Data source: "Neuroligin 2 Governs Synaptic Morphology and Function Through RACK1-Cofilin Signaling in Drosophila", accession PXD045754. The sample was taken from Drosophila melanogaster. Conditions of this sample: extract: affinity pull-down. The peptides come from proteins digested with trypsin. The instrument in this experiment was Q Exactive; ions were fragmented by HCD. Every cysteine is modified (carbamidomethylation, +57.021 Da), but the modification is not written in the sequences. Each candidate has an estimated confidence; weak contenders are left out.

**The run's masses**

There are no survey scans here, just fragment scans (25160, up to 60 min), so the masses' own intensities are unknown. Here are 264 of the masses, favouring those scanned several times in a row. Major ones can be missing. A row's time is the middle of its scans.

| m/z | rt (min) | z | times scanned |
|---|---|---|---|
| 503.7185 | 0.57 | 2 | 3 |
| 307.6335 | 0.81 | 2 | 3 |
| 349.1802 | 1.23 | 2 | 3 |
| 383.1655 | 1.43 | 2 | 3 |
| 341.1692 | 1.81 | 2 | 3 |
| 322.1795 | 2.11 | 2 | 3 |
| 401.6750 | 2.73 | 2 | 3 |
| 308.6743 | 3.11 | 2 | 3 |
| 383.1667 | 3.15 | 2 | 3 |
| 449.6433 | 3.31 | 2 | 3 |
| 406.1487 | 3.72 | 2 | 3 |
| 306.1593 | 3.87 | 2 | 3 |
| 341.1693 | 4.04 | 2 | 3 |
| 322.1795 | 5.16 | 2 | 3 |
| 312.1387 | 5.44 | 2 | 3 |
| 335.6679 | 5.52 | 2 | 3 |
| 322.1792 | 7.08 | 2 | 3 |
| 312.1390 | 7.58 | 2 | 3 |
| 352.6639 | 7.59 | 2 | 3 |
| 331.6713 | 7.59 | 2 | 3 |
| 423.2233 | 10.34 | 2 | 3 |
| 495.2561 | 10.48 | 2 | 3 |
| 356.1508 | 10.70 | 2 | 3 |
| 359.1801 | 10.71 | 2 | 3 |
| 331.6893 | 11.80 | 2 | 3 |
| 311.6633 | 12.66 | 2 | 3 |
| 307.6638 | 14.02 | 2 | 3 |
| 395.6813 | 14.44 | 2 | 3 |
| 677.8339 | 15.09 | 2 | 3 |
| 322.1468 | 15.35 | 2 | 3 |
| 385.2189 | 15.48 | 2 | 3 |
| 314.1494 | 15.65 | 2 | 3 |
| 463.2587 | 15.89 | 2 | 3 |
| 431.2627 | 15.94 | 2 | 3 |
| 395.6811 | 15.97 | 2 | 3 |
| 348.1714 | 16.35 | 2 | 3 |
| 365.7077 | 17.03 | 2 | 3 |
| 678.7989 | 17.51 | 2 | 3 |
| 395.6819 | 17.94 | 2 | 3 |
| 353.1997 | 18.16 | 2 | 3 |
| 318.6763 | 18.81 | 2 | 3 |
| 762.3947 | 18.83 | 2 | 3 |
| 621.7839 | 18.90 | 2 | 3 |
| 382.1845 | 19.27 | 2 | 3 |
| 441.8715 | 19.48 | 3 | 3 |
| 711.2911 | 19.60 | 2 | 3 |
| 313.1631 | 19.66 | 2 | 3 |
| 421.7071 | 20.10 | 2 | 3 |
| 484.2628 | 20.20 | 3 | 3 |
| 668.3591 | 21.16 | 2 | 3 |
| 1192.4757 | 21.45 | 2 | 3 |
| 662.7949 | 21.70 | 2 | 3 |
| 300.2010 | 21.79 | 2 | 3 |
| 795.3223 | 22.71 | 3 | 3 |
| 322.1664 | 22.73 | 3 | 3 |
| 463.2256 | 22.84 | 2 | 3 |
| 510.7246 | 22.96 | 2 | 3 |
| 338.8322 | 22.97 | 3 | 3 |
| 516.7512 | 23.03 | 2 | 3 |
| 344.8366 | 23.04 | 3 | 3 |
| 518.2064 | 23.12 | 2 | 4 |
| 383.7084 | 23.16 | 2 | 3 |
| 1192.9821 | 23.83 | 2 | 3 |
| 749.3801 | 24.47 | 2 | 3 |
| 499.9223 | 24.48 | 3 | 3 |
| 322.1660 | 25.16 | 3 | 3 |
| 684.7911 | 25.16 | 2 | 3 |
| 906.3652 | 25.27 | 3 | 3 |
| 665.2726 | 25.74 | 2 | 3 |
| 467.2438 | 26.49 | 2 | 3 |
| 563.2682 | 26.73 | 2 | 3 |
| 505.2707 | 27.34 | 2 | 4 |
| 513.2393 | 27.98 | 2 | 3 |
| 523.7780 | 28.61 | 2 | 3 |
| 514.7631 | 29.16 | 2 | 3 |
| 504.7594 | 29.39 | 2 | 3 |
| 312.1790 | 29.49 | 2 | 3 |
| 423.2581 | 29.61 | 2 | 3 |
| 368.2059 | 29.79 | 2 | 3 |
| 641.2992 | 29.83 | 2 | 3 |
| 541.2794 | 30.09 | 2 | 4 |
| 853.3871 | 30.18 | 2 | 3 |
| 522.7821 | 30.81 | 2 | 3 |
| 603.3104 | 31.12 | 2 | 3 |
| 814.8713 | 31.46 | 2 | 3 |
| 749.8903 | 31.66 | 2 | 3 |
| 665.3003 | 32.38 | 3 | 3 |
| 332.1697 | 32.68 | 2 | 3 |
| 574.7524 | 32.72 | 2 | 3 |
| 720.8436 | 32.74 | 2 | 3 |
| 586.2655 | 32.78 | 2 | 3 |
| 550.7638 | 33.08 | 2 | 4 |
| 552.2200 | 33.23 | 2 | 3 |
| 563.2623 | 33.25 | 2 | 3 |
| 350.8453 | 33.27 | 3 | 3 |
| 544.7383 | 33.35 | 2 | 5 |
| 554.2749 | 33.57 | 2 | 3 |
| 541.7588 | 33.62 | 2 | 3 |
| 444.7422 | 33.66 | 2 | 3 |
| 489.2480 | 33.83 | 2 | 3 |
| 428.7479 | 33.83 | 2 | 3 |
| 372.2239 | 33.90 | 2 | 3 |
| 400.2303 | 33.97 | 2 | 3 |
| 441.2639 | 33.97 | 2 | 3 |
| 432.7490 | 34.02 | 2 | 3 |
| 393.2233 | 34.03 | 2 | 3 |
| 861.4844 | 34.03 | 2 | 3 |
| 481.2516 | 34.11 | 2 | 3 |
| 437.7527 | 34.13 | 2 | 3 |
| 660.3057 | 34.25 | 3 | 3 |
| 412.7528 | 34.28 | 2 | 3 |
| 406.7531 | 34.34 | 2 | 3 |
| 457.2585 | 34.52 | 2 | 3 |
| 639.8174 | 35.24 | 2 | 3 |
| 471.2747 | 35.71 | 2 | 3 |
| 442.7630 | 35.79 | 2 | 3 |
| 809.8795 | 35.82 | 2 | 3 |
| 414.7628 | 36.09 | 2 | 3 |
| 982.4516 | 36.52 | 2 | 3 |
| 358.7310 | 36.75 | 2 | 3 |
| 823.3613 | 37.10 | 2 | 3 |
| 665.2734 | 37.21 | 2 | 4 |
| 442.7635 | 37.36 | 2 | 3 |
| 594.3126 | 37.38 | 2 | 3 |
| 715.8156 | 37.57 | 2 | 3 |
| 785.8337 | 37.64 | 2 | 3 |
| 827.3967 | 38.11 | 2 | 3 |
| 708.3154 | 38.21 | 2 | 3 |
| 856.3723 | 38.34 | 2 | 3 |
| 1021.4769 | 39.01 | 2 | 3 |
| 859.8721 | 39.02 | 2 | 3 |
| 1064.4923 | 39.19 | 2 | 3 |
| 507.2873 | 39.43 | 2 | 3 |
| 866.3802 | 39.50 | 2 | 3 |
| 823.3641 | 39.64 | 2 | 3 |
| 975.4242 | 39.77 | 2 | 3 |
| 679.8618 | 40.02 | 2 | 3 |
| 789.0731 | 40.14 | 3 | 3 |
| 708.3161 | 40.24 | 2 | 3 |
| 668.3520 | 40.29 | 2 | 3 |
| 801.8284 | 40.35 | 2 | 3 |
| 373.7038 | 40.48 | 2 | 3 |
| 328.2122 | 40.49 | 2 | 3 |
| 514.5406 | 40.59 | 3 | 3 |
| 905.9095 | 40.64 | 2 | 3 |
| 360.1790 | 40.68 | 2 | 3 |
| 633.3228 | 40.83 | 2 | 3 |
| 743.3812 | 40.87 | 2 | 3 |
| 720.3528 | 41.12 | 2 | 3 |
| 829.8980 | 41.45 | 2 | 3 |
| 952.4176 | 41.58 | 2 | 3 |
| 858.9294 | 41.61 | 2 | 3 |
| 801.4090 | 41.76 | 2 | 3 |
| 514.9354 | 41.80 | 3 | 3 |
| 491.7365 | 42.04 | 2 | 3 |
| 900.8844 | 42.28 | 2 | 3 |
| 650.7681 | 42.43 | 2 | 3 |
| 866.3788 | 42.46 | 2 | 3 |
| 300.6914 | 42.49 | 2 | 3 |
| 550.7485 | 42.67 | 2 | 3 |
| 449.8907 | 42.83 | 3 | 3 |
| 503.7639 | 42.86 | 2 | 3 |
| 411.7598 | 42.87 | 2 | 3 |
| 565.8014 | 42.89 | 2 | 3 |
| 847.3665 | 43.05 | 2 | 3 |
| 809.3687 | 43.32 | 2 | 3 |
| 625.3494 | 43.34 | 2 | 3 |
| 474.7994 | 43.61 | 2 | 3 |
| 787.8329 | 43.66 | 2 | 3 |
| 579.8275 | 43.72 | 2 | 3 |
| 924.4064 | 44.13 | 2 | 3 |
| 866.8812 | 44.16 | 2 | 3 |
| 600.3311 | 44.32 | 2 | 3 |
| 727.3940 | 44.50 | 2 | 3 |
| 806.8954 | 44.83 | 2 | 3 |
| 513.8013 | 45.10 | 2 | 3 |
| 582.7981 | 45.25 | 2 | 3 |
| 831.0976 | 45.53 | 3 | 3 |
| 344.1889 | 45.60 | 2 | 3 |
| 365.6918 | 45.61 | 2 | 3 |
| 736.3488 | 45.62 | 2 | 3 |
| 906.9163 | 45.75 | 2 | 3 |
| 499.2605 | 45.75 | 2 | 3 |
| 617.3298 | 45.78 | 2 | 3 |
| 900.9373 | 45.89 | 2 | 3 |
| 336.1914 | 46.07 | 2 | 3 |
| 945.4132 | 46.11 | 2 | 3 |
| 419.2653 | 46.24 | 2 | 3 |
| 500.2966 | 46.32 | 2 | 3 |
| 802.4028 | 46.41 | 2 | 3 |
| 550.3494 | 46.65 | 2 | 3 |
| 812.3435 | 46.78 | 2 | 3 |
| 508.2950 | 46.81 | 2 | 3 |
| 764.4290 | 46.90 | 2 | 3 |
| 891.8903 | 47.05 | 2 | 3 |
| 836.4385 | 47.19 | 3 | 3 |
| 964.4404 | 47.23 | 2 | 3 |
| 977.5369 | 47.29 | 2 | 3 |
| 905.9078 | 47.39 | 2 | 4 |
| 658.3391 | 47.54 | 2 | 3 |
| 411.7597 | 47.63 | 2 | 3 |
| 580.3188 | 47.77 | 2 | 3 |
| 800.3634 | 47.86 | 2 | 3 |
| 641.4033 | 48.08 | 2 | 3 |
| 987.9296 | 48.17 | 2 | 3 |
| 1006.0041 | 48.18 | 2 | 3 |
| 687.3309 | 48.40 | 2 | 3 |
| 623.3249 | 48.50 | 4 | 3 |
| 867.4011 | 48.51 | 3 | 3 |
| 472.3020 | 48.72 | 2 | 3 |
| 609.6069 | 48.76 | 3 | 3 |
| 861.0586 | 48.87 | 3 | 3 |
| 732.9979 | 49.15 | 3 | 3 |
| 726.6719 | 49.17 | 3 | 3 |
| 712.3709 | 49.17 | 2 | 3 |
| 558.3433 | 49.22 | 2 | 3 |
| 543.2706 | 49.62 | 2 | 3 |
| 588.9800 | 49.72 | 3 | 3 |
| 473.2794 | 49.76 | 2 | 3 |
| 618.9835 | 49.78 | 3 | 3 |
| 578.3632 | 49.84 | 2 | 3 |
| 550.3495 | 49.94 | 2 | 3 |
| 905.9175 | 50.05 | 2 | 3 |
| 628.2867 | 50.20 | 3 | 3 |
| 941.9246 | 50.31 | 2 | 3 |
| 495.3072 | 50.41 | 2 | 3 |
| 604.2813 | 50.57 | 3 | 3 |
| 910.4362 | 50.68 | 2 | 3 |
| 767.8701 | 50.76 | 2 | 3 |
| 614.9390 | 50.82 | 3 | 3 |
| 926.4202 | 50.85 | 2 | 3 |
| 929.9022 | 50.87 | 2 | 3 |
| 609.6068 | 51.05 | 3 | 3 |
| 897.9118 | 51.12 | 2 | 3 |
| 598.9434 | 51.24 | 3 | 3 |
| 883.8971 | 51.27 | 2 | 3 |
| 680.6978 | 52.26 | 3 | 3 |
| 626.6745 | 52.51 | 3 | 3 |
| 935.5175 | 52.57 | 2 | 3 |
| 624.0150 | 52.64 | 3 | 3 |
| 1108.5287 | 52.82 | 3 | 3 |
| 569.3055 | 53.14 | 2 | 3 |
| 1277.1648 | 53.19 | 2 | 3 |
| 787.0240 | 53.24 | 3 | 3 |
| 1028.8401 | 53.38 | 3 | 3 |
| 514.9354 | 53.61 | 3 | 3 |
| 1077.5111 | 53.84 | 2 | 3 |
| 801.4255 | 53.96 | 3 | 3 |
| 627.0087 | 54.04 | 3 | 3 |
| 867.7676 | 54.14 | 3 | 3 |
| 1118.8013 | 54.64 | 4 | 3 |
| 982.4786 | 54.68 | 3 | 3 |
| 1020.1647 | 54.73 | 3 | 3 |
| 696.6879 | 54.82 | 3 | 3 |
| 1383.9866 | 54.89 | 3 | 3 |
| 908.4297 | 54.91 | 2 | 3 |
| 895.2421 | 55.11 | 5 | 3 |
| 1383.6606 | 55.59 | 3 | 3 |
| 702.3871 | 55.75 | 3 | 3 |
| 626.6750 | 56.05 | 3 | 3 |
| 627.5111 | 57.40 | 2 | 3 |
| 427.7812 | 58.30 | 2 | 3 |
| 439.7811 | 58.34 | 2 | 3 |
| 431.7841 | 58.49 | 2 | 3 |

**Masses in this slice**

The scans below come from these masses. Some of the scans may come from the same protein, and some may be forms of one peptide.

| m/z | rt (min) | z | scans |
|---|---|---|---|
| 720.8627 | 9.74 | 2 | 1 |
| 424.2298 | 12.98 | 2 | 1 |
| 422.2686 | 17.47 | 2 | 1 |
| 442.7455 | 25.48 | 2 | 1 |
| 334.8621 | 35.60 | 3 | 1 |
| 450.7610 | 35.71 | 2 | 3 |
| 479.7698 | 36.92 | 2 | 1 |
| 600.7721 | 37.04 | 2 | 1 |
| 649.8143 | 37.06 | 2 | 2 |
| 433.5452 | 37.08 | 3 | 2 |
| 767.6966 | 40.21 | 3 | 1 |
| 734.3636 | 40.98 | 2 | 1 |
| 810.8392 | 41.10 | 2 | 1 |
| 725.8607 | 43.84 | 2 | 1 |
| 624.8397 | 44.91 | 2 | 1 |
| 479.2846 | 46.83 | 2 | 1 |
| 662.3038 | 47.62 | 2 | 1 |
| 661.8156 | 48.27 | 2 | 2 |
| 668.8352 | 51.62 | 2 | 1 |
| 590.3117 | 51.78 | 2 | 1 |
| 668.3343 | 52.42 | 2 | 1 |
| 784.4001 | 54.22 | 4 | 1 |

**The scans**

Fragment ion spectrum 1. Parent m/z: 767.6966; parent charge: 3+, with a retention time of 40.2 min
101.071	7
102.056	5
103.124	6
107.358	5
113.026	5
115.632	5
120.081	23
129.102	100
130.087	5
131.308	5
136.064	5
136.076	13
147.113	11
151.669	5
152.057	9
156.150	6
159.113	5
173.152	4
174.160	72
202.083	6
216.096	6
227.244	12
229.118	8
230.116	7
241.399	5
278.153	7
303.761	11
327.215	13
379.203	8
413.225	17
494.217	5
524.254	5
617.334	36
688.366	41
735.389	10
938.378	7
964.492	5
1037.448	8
Explained peaks:
* 147.113 = y1 +K
* 278.153 = y2 +M
* 379.203 = y3 +T
* 938.378 = y8
* 1037.448 = y9 +V
* 413.225 = b4
* 735.389 = b7 +PPQ
* 964.492 = b9 +TQ
* 129.102 = y1-H2O
* 130.087 = y1-NH3
* 101.071 = a2
* 102.056 = Imm-E
Potential peptides: {"AGQRPPQTQNSVVEDAEDTMK": 0.90}
Protein: Synapsin (Syn, Q24546)

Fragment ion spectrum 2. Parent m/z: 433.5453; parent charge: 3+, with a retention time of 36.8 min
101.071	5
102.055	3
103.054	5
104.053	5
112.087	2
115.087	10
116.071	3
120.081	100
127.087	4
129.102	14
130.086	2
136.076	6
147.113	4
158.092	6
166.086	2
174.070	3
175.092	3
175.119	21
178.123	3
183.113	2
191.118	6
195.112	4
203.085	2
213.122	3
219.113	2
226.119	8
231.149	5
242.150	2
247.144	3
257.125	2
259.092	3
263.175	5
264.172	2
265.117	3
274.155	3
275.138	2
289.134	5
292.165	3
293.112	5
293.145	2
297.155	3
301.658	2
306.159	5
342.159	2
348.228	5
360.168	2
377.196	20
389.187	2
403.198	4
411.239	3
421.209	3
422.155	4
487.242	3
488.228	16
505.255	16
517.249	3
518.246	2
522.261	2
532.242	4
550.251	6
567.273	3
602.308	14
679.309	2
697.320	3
Explained peaks:
* 175.119 = y1 +R
* 306.159 = y2 +M
* 377.196 = y3 +A
* 505.255 = y4 +Q
* 602.308 = y5 +P
* 301.658 = y5^2
* 292.165 = b2 +KY
* 421.209 = b3 +E
* 550.251 = b4 +E
* 697.320 = b5 +F
* 158.092 = y1-NH3
* 289.134 = y2-NH3
* 360.168 = y3-NH3
* 487.242 = y4-H2O
* 488.228 = y4-NH3
* 293.145 = y5-NH3^2
* 274.155 = b2-H2O
* 275.138 = b2-NH3
* 403.198 = b3-H2O
* 532.242 = b4-H2O
* 679.309 = b5-H2O
* 264.172 = a2
* 175.092 = internal AM-CO
* 203.085 = internal AM
* 226.119 = internal PQ
* 259.092 = internal EE
* 265.117 = internal YE-CO
* 293.112 = internal YE
* 297.155 = internal PQA
* 422.155 = internal YEE
* 101.071 = Imm-Q
* 102.055 = Imm-E
* 104.053 = Imm-M
* 112.087 = Imm-R-NH3
* 120.081 = Imm-F
* 136.076 = Imm-Y
Potential peptides: {"KYEEFPQAMR": 0.99}
Protein: GH15296p (Scp1, Q8MSI2)

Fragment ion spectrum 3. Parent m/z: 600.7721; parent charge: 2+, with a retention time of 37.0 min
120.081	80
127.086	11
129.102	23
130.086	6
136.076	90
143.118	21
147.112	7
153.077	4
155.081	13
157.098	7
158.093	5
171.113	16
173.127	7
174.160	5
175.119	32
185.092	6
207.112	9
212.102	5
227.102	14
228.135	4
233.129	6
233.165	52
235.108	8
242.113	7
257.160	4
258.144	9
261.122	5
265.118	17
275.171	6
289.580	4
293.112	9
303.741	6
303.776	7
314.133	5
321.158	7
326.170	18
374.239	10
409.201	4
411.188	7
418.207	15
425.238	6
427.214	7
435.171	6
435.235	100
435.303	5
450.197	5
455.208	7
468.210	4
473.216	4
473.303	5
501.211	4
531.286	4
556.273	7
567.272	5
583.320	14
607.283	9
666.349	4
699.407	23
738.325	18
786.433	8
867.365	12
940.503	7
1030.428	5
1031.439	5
Explained peaks:
* 175.119 = y1 +R
* 435.235 = y3 +PY
* 607.283 = y5 +GD
* 738.325 = y6 +M
* 867.365 = y7 +E
* 1030.428 = y8 +Y
* 171.113 = b2 +VA
* 158.093 = y1-NH3
* 321.158 = y2-NH3
* 418.207 = y3-NH3
* 143.118 = a2
* 136.076 = Imm-Y
* 1031.439 = y8+i
Potential peptides: {"VAYEMGDPYR": 0.99}
Protein: alanine transaminase (Alat, Q9VYD9)
Looks chimeric with: FIGPSPEVVQK (2+), giving y1 147.112, y2 275.171, y3 374.239, y6 699.407, y7 786.433, y9 940.503

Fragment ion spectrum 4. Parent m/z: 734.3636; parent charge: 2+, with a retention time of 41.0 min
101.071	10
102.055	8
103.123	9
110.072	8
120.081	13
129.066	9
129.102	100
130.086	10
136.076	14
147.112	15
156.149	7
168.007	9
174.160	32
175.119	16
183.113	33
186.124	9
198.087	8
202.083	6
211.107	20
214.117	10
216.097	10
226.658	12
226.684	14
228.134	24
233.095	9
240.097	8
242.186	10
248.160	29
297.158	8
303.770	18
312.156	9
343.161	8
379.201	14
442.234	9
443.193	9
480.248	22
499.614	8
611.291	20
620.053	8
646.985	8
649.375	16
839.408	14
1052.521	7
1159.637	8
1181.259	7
Explained peaks:
* 147.112 = y1 +K
* 248.160 = y2 +T
* 379.201 = y3 +M
* 480.248 = y4 +T
* 611.291 = y5 +M
* 839.408 = y7 +EV
* 1052.521 = y9 +NV
* 228.134 = b2 +LN
* 129.102 = y1-H2O
* 130.086 = y1-NH3
* 211.107 = b2-NH3
* 297.158 = b3-H2O
* 343.161 = internal NVE
* 102.055 = Imm-E
Potential peptides: {"LNSTNVEVMTMTK": 0.99}
Protein: Proteasome subunit alpha type-5 (Prosalpha5, Q95083)

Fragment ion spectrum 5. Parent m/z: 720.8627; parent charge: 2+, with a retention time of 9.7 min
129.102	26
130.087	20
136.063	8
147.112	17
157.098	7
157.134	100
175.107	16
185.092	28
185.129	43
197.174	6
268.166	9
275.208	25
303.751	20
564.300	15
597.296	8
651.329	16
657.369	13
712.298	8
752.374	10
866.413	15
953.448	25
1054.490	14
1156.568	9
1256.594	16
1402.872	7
Explained peaks:
* 147.112 = y1 +K
* 275.208 = y2 +K
* 564.300 = y5 +SSD
* 651.329 = y6 +S
* 752.374 = y7 +T
* 866.413 = y8 +N
* 953.448 = y9 +S
* 1054.490 = y10 +T
* 1256.594 = y12 +TT
* 185.129 = b2 +AI
* 129.102 = y1-H2O
* 130.087 = y1-NH3
* 268.166 = b3-H2O
* 157.134 = a2
Potential peptides: {"AITTTSNTSSSDKK": 0.99}
Protein: Uncharacterized protein, isoform B (CG9480, A0A0B4LH29)

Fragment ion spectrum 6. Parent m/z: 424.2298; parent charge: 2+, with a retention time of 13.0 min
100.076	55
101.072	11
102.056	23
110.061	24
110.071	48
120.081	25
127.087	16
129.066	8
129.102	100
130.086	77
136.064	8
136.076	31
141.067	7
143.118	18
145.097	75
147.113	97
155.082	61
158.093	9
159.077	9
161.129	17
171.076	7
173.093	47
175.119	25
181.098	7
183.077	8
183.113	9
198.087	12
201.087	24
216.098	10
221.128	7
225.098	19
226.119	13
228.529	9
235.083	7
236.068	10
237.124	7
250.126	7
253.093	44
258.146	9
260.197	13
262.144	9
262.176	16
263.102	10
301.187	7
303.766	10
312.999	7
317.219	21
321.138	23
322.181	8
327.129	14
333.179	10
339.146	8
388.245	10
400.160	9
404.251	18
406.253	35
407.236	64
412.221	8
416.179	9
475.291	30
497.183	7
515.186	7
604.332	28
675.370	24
Explained peaks:
* 147.113 = y1 +K
* 260.197 = y2 +I
* 317.219 = y3 +G
* 404.251 = y4 +S
* 475.291 = y5 +A
* 604.332 = y6 +E
* 675.370 = y7 +A
* 173.093 = b2 +AT
* 129.102 = y1-H2O
* 130.086 = y1-NH3
* 155.082 = b2-H2O
* 226.119 = b3-H2O
* 145.097 = a2
* 198.087 = internal ASG-H2O
* 216.098 = internal ASG
* 258.146 = internal SGI
* 102.056 = Imm-E
Potential peptides: {"ATAEASGIK": 0.99}
Protein: Ejaculatory bulb-specific protein 3 (EbpIII, Q9W1C9)

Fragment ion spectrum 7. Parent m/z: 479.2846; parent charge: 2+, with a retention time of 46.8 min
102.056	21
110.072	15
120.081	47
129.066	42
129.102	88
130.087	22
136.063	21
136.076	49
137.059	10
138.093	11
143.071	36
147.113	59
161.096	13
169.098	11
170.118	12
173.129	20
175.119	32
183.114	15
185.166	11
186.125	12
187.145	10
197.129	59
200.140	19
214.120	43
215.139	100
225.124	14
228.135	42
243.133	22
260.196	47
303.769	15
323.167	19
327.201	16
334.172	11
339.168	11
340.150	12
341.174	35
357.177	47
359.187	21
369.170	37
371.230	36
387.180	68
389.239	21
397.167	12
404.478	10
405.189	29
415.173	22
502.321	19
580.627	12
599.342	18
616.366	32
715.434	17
Explained peaks:
* 147.113 = y1 +K
* 260.196 = y2 +L
* 389.239 = y3 +E
* 502.321 = y4 +L
* 616.366 = y5 +N
* 715.434 = y6 +V
* 243.133 = b2 +EI
* 129.102 = y1-H2O
* 130.087 = y1-NH3
* 371.230 = y3-H2O
* 599.342 = y5-NH3
* 225.124 = b2-H2O
* 102.056 = a1
* 215.139 = a2
* 327.201 = internal IVN
* 339.168 = internal NLE-H2O
* 357.177 = internal NLE
Potential peptides: {"EIVNLELK": 0.99}
Protein: Calcyclin-binding protein (Dmel\CG3226, Q9W3Y3)

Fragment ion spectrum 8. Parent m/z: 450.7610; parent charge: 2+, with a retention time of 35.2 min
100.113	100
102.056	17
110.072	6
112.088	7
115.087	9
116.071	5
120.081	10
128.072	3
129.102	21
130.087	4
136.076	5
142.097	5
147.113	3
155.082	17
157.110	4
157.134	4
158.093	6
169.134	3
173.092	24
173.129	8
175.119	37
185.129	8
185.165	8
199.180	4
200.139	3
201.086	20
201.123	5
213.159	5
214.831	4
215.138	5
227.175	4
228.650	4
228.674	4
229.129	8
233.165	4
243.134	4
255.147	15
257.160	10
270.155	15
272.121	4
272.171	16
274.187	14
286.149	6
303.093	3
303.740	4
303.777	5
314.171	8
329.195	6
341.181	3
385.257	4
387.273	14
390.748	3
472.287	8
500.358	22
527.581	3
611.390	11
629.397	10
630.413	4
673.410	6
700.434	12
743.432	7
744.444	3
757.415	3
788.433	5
Explained peaks:
* 175.119 = y1 +R
* 274.187 = y2 +V
* 387.273 = y3 +I
* 500.358 = y4 +L
* 629.397 = y5 +E
* 700.434 = y6 +A
* 201.086 = b2 +EA
* 272.121 = b3 +A
* 157.110 = y1-H2O
* 158.093 = y1-NH3
* 257.160 = y2-NH3
* 611.390 = y5-H2O
* 102.056 = a1
* 173.092 = a2
* 314.171 = internal AEL
* 112.088 = Imm-R-NH3
Potential peptides: {"EAAELIVR": 0.99}
Protein: Phosphoglucomutase 1 (Pgm1, Q9VUY9)

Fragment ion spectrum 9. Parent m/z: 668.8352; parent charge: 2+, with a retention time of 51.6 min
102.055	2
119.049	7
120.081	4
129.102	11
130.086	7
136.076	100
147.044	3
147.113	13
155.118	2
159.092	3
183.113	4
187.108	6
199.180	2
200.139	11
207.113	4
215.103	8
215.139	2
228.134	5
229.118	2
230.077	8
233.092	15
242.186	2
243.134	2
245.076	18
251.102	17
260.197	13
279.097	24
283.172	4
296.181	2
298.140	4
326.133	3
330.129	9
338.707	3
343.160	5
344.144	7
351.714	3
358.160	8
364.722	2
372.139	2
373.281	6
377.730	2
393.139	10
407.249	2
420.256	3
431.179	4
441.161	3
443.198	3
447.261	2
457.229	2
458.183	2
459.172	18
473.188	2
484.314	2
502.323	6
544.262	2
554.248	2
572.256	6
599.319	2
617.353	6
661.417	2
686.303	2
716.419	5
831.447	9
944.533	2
Explained peaks:
* 147.113 = y1 +K
* 260.197 = y2 +L
* 373.281 = y3 +I
* 502.323 = y4 +E
* 617.353 = y5 +D
* 716.419 = y6 +V
* 831.447 = y7 +D
* 944.533 = y8 +I
* 279.097 = b2 +YD
* 393.139 = b3 +N
* 129.102 = y1-H2O
* 130.086 = y1-NH3
* 242.186 = y2-H2O
* 484.314 = y4-H2O
* 251.102 = a2
* 187.108 = internal DV-CO
* 200.139 = internal NI-CO
* 215.103 = internal DV
* 215.139 = internal EI-CO
* 228.134 = internal NI
* 229.118 = internal ID
* 230.077 = internal DN
* 243.134 = internal EI
* 245.076 = internal DE
* 326.133 = internal VDE-H2O
* 330.129 = internal DVD
* 343.160 = internal DNI
* 344.144 = internal VDE
* 358.160 = internal DEI
* 457.229 = internal VDEI
* 459.172 = internal DVDE
* 102.055 = Imm-E
* 136.076 = Imm-Y
Potential peptides: {"YDNIDVDEILK": 0.99}
Protein: Ejaculatory bulb-specific protein 3 (EbpIII, Q9W1C9)

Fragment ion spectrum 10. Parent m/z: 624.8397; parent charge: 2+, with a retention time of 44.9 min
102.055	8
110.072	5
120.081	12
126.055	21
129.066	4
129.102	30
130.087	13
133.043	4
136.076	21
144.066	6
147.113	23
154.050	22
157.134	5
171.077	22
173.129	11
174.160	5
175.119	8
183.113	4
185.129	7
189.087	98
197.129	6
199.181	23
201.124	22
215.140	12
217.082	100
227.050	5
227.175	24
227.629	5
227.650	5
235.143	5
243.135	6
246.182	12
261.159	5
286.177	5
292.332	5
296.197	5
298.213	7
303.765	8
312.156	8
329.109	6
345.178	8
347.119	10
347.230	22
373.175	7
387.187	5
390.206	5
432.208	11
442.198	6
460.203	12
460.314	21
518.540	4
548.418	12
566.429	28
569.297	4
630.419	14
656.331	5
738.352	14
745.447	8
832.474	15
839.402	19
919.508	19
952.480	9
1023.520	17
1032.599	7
Explained peaks:
* 147.113 = y1 +K
* 246.182 = y2 +V
* 347.230 = y3 +T
* 460.314 = y4 +L
* 630.419 = y6 +GI
* 745.447 = y7 +D
* 832.474 = y8 +S
* 919.508 = y9 +S
* 1032.599 = y10 +L
* 217.082 = b2 +SE
* 129.102 = y1-H2O
* 130.087 = y1-NH3
* 312.156 = b3-H2O
* 189.087 = a2
* 173.129 = internal LS-CO
* 183.113 = internal LS-H2O
* 197.129 = internal LT-H2O
* 199.181 = internal IL-CO
* 201.124 = internal LS
* 215.140 = internal LT
* 227.175 = internal IL
* 243.135 = internal EL
* 347.119 = internal SSDG
* 373.175 = internal SDGI
* 102.055 = Imm-E
Potential peptides: {"SELSSDGILTVK": 0.99}
Protein: CG7409 (Dmel\CG7409, Q9VSA9)

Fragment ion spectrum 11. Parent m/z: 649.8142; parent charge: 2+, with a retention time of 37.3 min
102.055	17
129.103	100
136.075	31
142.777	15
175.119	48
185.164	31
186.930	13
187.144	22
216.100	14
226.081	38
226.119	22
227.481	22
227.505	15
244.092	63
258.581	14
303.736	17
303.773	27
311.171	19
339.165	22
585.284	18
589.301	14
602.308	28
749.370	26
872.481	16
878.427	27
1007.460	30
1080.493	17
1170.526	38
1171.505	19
Explained peaks:
* 175.119 = y1 +R
* 602.308 = y5
* 749.370 = y6 +F
* 878.427 = y7 +E
* 1007.460 = y8 +E
* 1170.526 = y9 +Y
* 585.284 = y5-NH3
* 102.055 = Imm-E
* 136.075 = Imm-Y
Potential peptides: {"KYEEFPQAMR": 0.99}
Protein: GH15296p (Scp1, Q8MSI2)

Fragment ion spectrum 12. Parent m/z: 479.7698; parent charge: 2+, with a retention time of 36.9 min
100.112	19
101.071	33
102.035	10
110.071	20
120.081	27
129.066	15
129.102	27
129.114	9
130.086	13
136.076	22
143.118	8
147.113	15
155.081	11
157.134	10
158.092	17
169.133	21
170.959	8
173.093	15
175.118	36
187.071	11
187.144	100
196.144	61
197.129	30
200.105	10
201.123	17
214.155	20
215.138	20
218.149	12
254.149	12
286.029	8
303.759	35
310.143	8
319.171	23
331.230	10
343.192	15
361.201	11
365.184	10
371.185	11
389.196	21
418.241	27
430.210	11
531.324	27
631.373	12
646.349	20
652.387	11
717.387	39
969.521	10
Explained peaks:
* 175.118 = y1 +R
* 319.171 = y3 +SG
* 418.241 = y4 +V
* 531.324 = y5 +L
* 646.349 = y6 +D
* 717.387 = y7 +A
* 158.092 = y1-NH3
* 101.071 = a1
* 214.155 = a2
* 129.114 = Imm-R
Potential peptides: {"QIADLVSGR": 0.99}
Protein: Synapsin (Syn, Q24546)

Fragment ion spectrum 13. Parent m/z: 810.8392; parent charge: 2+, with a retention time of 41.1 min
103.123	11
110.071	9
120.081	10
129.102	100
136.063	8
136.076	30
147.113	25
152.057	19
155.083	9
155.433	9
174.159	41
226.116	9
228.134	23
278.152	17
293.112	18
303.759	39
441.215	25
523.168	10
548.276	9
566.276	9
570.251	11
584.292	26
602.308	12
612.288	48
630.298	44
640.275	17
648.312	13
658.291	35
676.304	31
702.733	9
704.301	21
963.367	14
Explained peaks:
* 147.113 = y1 +K
* 278.152 = y2 +M
* 441.215 = y3 +Y
* 570.251 = y4 +E
* 963.367 = y7 +DDY
* 228.134 = b2 +IN
* 658.291 = b6
* 129.102 = y1-H2O
* 136.076 = Imm-Y
Potential peptides: {"INTDDVDDYEYMK": 0.99}
Protein: Fatty acyl-CoA reductase (CG30427-RC, D9PTW2)

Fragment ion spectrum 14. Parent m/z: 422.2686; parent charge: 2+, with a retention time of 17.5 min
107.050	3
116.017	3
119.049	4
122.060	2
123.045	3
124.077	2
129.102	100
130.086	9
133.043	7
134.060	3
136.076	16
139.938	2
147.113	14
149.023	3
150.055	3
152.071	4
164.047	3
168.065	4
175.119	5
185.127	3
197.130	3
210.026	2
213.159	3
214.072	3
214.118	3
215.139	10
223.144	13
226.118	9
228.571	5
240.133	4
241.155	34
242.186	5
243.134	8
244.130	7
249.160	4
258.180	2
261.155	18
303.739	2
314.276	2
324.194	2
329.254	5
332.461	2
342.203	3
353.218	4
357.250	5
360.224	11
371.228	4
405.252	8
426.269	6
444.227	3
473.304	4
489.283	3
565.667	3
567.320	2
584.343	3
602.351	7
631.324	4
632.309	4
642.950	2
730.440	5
Explained peaks:
* 147.113 = y1 +K
* 261.155 = y2 +N
* 360.224 = y3 +V
* 473.304 = y4 +I
* 602.351 = y5 +E
* 730.440 = y6 +K
* 242.186 = b2 +IK
* 371.228 = b3 +E
* 129.102 = y1-H2O
* 130.086 = y1-NH3
* 244.130 = y2-NH3
* 584.343 = y5-H2O
* 353.218 = b3-H2O
* 324.194 = internal EIV-H2O
* 342.203 = internal EIV
Potential peptides: {"IKEIVNK": 0.99}
Protein: Heat shock protein 83 (Hsp83, P02828)

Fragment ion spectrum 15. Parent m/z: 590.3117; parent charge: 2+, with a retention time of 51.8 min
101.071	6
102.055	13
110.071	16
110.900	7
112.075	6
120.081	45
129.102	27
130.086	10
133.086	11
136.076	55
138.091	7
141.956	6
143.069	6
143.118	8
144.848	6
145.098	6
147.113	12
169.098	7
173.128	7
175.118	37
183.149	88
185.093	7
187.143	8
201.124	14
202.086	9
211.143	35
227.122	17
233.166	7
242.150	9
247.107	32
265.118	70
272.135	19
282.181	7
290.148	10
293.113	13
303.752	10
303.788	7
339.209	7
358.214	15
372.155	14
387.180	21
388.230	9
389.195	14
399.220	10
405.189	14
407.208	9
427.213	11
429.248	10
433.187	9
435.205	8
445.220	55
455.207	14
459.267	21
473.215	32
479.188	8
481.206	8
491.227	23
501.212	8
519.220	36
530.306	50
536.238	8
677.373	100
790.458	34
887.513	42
Explained peaks:
* 175.118 = y1 +R
* 388.230 = y3 +VN
* 459.267 = y4 +A
* 530.306 = y5 +A
* 677.373 = y6 +F
* 790.458 = y7 +L
* 887.513 = y8 +P
* 293.113 = b2 +EY
* 272.135 = y2-NH3
* 372.155 = b3-H2O
* 102.055 = a1
* 265.118 = a2
* 183.149 = internal PL-CO
* 211.143 = internal PL
* 242.150 = internal AAV
* 290.148 = internal FAA
* 358.214 = internal PLF
* 429.248 = internal PLFA
* 120.081 = Imm-F
* 136.076 = Imm-Y
Potential peptides: {"EYPLFAAVNR": 0.99}
Protein: Dipeptidase B, isoform A (Dip-B, Q9VFQ9)

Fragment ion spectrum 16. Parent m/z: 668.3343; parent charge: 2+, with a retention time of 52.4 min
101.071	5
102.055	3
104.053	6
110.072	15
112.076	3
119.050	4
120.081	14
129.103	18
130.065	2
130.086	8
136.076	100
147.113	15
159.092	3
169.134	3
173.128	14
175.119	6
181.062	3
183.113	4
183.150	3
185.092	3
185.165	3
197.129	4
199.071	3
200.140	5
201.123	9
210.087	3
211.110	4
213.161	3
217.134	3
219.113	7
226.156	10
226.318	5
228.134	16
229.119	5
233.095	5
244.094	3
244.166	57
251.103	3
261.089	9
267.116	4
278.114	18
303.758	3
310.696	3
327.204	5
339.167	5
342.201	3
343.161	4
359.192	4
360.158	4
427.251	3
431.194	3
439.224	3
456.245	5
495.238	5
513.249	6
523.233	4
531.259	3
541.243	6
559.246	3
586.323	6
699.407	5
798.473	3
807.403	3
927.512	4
Explained peaks:
* 147.113 = y1 +K
* 244.166 = y2 +P
* 359.192 = y3 +D
* 586.323 = y5 +NL
* 699.407 = y6 +L
* 798.473 = y7 +V
* 927.512 = y8 +E
* 278.114 = b3 +GGY
* 129.103 = y1-H2O
* 130.086 = y1-NH3
* 226.156 = y2-H2O
* 185.165 = internal VL-CO
* 200.140 = internal LN-CO
* 201.123 = internal EV-CO
* 211.110 = internal EV-H2O
* 213.161 = internal VL
* 228.134 = internal LN
* 229.119 = internal EV
* 233.095 = internal ME-CO
* 261.089 = internal ME
* 327.204 = internal VLN
* 342.201 = internal EVL
* 343.161 = internal NLD
* 360.158 = internal MEV
* 456.245 = internal EVLN
* 102.055 = Imm-E
* 104.053 = Imm-M
* 136.076 = Imm-Y
Potential peptides: {"GGYMEVLNLDPK": 0.99}
Protein: alanine transaminase (Alat, Q9VYD9)

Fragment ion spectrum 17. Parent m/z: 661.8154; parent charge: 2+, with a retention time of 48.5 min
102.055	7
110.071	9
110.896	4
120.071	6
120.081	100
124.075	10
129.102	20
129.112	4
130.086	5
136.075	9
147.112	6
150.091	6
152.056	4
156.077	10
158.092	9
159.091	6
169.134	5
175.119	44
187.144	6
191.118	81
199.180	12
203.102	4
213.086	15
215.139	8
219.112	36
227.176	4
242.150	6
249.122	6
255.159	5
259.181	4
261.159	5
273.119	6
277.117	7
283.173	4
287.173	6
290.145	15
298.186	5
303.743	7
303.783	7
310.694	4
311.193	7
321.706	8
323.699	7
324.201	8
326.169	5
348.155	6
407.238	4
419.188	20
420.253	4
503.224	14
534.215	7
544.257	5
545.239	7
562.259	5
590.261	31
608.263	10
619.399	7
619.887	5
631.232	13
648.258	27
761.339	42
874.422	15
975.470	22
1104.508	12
Explained peaks:
* 175.119 = y1 +R
* 290.145 = y2 +D
* 419.188 = y3 +E
* 534.215 = y4 +D
* 648.258 = y5 +N
* 761.339 = y6 +L
* 874.422 = y7 +L
* 975.470 = y8 +T
* 1104.508 = y9 +E
* 219.112 = b2 +AF
* 348.155 = b3 +E
* 158.092 = y1-NH3
* 273.119 = y2-NH3
* 631.232 = y5-NH3
* 191.118 = a2
* 187.144 = internal TL-CO
* 199.180 = internal LL-CO
* 215.139 = internal TL
* 227.176 = internal LL
* 249.122 = internal FE-CO
* 277.117 = internal FE
* 102.055 = Imm-E
* 120.081 = Imm-F
* 129.112 = Imm-R
Potential peptides: {"AFETLLNDEDR": 0.99}
Protein: GH15296p (Scp1, Q8MSI2)

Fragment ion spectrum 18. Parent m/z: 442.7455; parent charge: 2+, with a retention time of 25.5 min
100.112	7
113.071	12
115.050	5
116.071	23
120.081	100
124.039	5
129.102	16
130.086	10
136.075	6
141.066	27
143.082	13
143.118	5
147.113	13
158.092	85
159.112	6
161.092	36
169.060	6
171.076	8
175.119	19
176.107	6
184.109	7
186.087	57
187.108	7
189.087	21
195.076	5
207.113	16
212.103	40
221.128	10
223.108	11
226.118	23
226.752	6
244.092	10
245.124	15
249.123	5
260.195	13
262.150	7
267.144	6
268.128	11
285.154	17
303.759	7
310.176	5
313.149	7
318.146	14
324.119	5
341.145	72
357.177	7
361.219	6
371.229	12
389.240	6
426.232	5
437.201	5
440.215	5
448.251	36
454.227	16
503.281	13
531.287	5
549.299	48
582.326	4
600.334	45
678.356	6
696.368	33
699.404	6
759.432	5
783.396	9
Explained peaks:
* 147.113 = y1 +K
* 260.195 = y2 +L
* 389.240 = y3 +E
* 503.281 = y4 +N
* 600.334 = y5 +P
* 699.404 = y6 +V
* 186.087 = b2 +NA
* 285.154 = b3 +V
* 129.102 = y1-H2O
* 130.086 = y1-NH3
* 371.229 = y3-H2O
* 582.326 = y5-H2O
* 169.060 = b2-NH3
* 267.144 = b3-H2O
* 268.128 = b3-NH3
* 158.092 = a2
* 341.145 = internal PNE
* 357.177 = internal NEL
* 440.215 = internal VPNE
* 454.227 = internal PNEL
Potential peptides: {"NAVPNELK": 0.99}
Protein: Dipeptidase B, isoform A (Dip-B, Q9VFQ9)

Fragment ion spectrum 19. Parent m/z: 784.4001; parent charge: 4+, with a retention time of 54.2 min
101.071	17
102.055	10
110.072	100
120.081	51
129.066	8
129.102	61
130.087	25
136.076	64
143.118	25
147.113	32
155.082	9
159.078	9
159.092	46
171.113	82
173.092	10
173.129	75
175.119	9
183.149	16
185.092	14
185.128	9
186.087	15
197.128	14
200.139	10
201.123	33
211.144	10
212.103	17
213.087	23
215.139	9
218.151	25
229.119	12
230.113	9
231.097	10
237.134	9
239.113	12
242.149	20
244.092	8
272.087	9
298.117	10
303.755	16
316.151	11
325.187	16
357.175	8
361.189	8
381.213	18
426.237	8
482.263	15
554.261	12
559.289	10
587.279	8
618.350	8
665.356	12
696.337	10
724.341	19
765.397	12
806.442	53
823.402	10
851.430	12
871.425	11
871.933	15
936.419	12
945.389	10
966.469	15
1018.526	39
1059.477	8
Explained peaks:
* 147.113 = y1 +K
* 218.151 = y2 +A
* 381.213 = y3 +Y
* 482.263 = y4 +T
* 806.442 = y7 +PNL
* 1018.526 = y9 +PD
* 765.397 = y14^2
* 871.425 = y16^2 +PD
* 171.113 = b2 +LG
* 242.149 = b3 +A
* 129.102 = y1-H2O
* 130.087 = y1-NH3
* 200.139 = y2-H2O
* 201.123 = y2-NH3
* 325.187 = b4-H2O
* 143.118 = a2
* 101.071 = internal GA-CO
* 129.066 = internal GA
* 155.082 = internal AT-H2O
* 173.092 = internal AT
* 183.149 = internal PL-CO
* 185.092 = internal PD-CO
* 197.128 = internal LT-H2O
* 211.144 = internal PL
* 212.103 = internal PN
* 213.087 = internal PD
* 215.139 = internal LT
* 230.113 = internal GAT
* 231.097 = internal TE
* 237.134 = internal VH
* 239.113 = internal HT
* 426.237 = internal PNLT
* 587.279 = internal PDFGGL
* 102.055 = Imm-E
* 110.072 = Imm-H
* 120.081 = Imm-F
* 136.076 = Imm-Y
* 871.933 = y16^2+i
Potential peptides: {"LGATESSVVHTTPLPDFGGLHPDPNLTYAK": 0.90}
Protein: Phosphoglucomutase 1 (Pgm1, Q9VUY9)

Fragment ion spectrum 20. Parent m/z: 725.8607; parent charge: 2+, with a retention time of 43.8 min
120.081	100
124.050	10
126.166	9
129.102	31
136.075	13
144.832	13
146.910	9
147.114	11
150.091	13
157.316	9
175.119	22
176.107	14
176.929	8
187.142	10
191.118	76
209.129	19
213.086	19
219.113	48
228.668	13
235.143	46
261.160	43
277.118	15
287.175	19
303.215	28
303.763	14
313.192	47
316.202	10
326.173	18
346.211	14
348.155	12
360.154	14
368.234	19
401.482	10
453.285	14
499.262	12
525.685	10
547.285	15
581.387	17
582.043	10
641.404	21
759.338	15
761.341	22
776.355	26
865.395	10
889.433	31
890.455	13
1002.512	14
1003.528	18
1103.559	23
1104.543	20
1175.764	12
Relative to scan 17, this peptide measures about 128.09 Da heavier. Recurring here: scan 17's b2 and b3. Shifted by that mass: that scan's y1 to 303.215 (y2 here), y3 to 547.285 (y4 here), y5 to 776.355 (y6 here), y6 to 889.433 (y7 here), y7 to 1002.512 (y8 here).
Explained peaks:
* 147.114 = y1 +K
* 303.215 = y2 +R
* 547.285 = y4 +ED
* 776.355 = y6 +ND
* 889.433 = y7 +L
* 1002.512 = y8 +L
* 1103.559 = y9 +T
* 219.113 = b2 +AF
* 348.155 = b3 +E
* 129.102 = y1-H2O
* 759.338 = y6-NH3
* 191.118 = a2
* 120.081 = Imm-F
Potential peptides: {"AFETLLNDEDRK": 0.99}
Protein: GH15296p (Scp1, Q8MSI2)

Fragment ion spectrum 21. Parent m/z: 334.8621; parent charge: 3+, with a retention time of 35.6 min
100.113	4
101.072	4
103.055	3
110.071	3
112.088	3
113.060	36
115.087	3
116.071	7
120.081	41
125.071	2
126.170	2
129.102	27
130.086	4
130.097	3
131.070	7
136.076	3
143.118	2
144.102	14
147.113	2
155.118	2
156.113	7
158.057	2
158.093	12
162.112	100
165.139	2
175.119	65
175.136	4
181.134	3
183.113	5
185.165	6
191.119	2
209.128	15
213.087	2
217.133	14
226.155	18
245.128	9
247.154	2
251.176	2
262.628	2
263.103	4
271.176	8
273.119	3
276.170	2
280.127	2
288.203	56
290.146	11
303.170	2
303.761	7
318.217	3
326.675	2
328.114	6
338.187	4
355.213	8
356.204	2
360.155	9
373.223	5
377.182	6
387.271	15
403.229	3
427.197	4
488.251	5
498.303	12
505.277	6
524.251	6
Explained peaks:
* 175.119 = y1 +R
* 288.203 = y2 +I
* 387.271 = y3 +V
* 226.155 = b2 +KP
* 373.223 = b3 +F
* 488.251 = b4 +D
* 158.093 = y1-NH3
* 271.176 = y2-NH3
* 498.303 = y4-NH3
* 209.128 = b2-NH3
* 355.213 = b3-H2O
* 217.133 = internal PF-CO
* 245.128 = internal PF
* 263.103 = internal FD
* 360.155 = internal PFD
* 101.072 = Imm-Q
* 112.088 = Imm-R-NH3
* 120.081 = Imm-F
Potential peptides: {"KPFDQVIR": 0.99}
Protein: alanine transaminase (Alat, Q9VYD9)

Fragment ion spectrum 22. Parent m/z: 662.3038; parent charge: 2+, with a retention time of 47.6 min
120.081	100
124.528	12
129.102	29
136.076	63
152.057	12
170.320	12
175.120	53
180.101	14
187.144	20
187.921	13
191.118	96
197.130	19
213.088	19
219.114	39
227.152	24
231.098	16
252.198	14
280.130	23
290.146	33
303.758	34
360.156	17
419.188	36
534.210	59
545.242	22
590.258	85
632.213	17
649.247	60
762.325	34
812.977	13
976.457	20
Relative to scan 17, this peptide measures about 0.98 Da heavier. The peaks in common include that scan's b2, y1, y2, y3 and y4. Shifted by that mass: that scan's y5 to 649.247, y6 to 762.325, y8 to 976.457.
Explained peaks:
* 175.120 = y1 +R
* 290.146 = y2 +D
* 419.188 = y3 +E
* 534.210 = y4 +D
* 649.247 = y5 +N[Deamidated]
* 762.325 = y6 +L
* 976.457 = y8 +TL
* 219.114 = b2 +AF
* 632.213 = y5-NH3
* 191.118 = a2
* 213.088 = internal ET-H2O
* 231.098 = internal ET
* 120.081 = Imm-F
Potential peptides: {"AFETLLN[Deamidated]DEDR": 0.98}
Protein: GH15296p (Scp1, Q8MSI2)

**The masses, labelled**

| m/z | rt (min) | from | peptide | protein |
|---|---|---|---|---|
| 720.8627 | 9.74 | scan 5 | AITTTSNTSSSDKK | Uncharacterized protein, isoform B (A0A0B4LH29) |
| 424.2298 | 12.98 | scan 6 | ATAEASGIK | EbpIII |
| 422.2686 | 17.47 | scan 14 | IKEIVNK | Hsp83 |
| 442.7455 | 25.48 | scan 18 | NAVPNELK | Dip-B |
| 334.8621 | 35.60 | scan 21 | KPFDQVIR | Alat |
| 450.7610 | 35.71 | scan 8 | EAAELIVR | Pgm1 |
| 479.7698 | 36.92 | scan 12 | QIADLVSGR | Syn |
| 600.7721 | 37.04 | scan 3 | VAYEMGDPYR | Alat |
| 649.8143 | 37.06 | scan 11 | KYEEFPQAMR | Scp1 |
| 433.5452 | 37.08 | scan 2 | KYEEFPQAMR | Scp1 |
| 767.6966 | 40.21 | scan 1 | AGQRPPQTQNSVVEDAEDTMK | Syn |
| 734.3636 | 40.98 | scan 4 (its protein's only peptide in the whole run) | LNSTNVEVMTMTK | Prosalpha5 (rests on one peptide) |
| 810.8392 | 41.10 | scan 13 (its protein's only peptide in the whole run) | INTDDVDDYEYMK | Fatty acyl-CoA reductase (D9PTW2) (rests on one peptide) |
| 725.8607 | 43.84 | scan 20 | AFETLLNDEDRK | Scp1 |
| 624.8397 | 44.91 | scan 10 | SELSSDGILTVK | CG7409 (Q9VSA9) |
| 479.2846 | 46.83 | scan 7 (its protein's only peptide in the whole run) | EIVNLELK | Calcyclin-binding protein (Q9W3Y3) (rests on one peptide) |
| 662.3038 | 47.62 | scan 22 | AFETLLN[Deamidated]DEDR | Scp1 |
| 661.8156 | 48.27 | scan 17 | AFETLLNDEDR | Scp1 |
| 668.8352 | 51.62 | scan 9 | YDNIDVDEILK | EbpIII |
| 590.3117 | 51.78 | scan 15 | EYPLFAAVNR | Dip-B |
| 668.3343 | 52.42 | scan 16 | GGYMEVLNLDPK | Alat |
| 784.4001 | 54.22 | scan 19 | LGATESSVVHTTPLPDFGGLHPDPNLTYAK | Pgm1 |

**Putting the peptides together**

- Scans 1 and 12: 2 peptides of Synapsin (Syn, Q24546). These scans cover residues 427-435 and 548-568 of its 1025 residues.
- Scans 2, 11, 17, 20 and 22: 3 peptides of GH15296p (Scp1, Q8MSI2). These scans cover residues 94-103 and 145-156 of its 189 residues.
- Scans 3, 16 and 21: 3 peptides of alanine transaminase (Alat, Q9VYD9). These scans cover residues 138-145, 372-381 and 403-414 of its 575 residues.
- Scans 6 and 9: 2 peptides of Ejaculatory bulb-specific protein 3 (EbpIII, Q9W1C9). These scans cover residues 25-35 and 117-125 of its 126 residues.
- Scans 8 and 19: 2 peptides of Phosphoglucomutase 1 (Pgm1, Q9VUY9). These scans cover residues 68-75 and 241-270 of its 560 residues.
- Scans 15 and 18: 2 peptides of Dipeptidase B, isoform A (Dip-B, Q9VFQ9). These scans cover residues 31-38 and 215-224 of its 508 residues.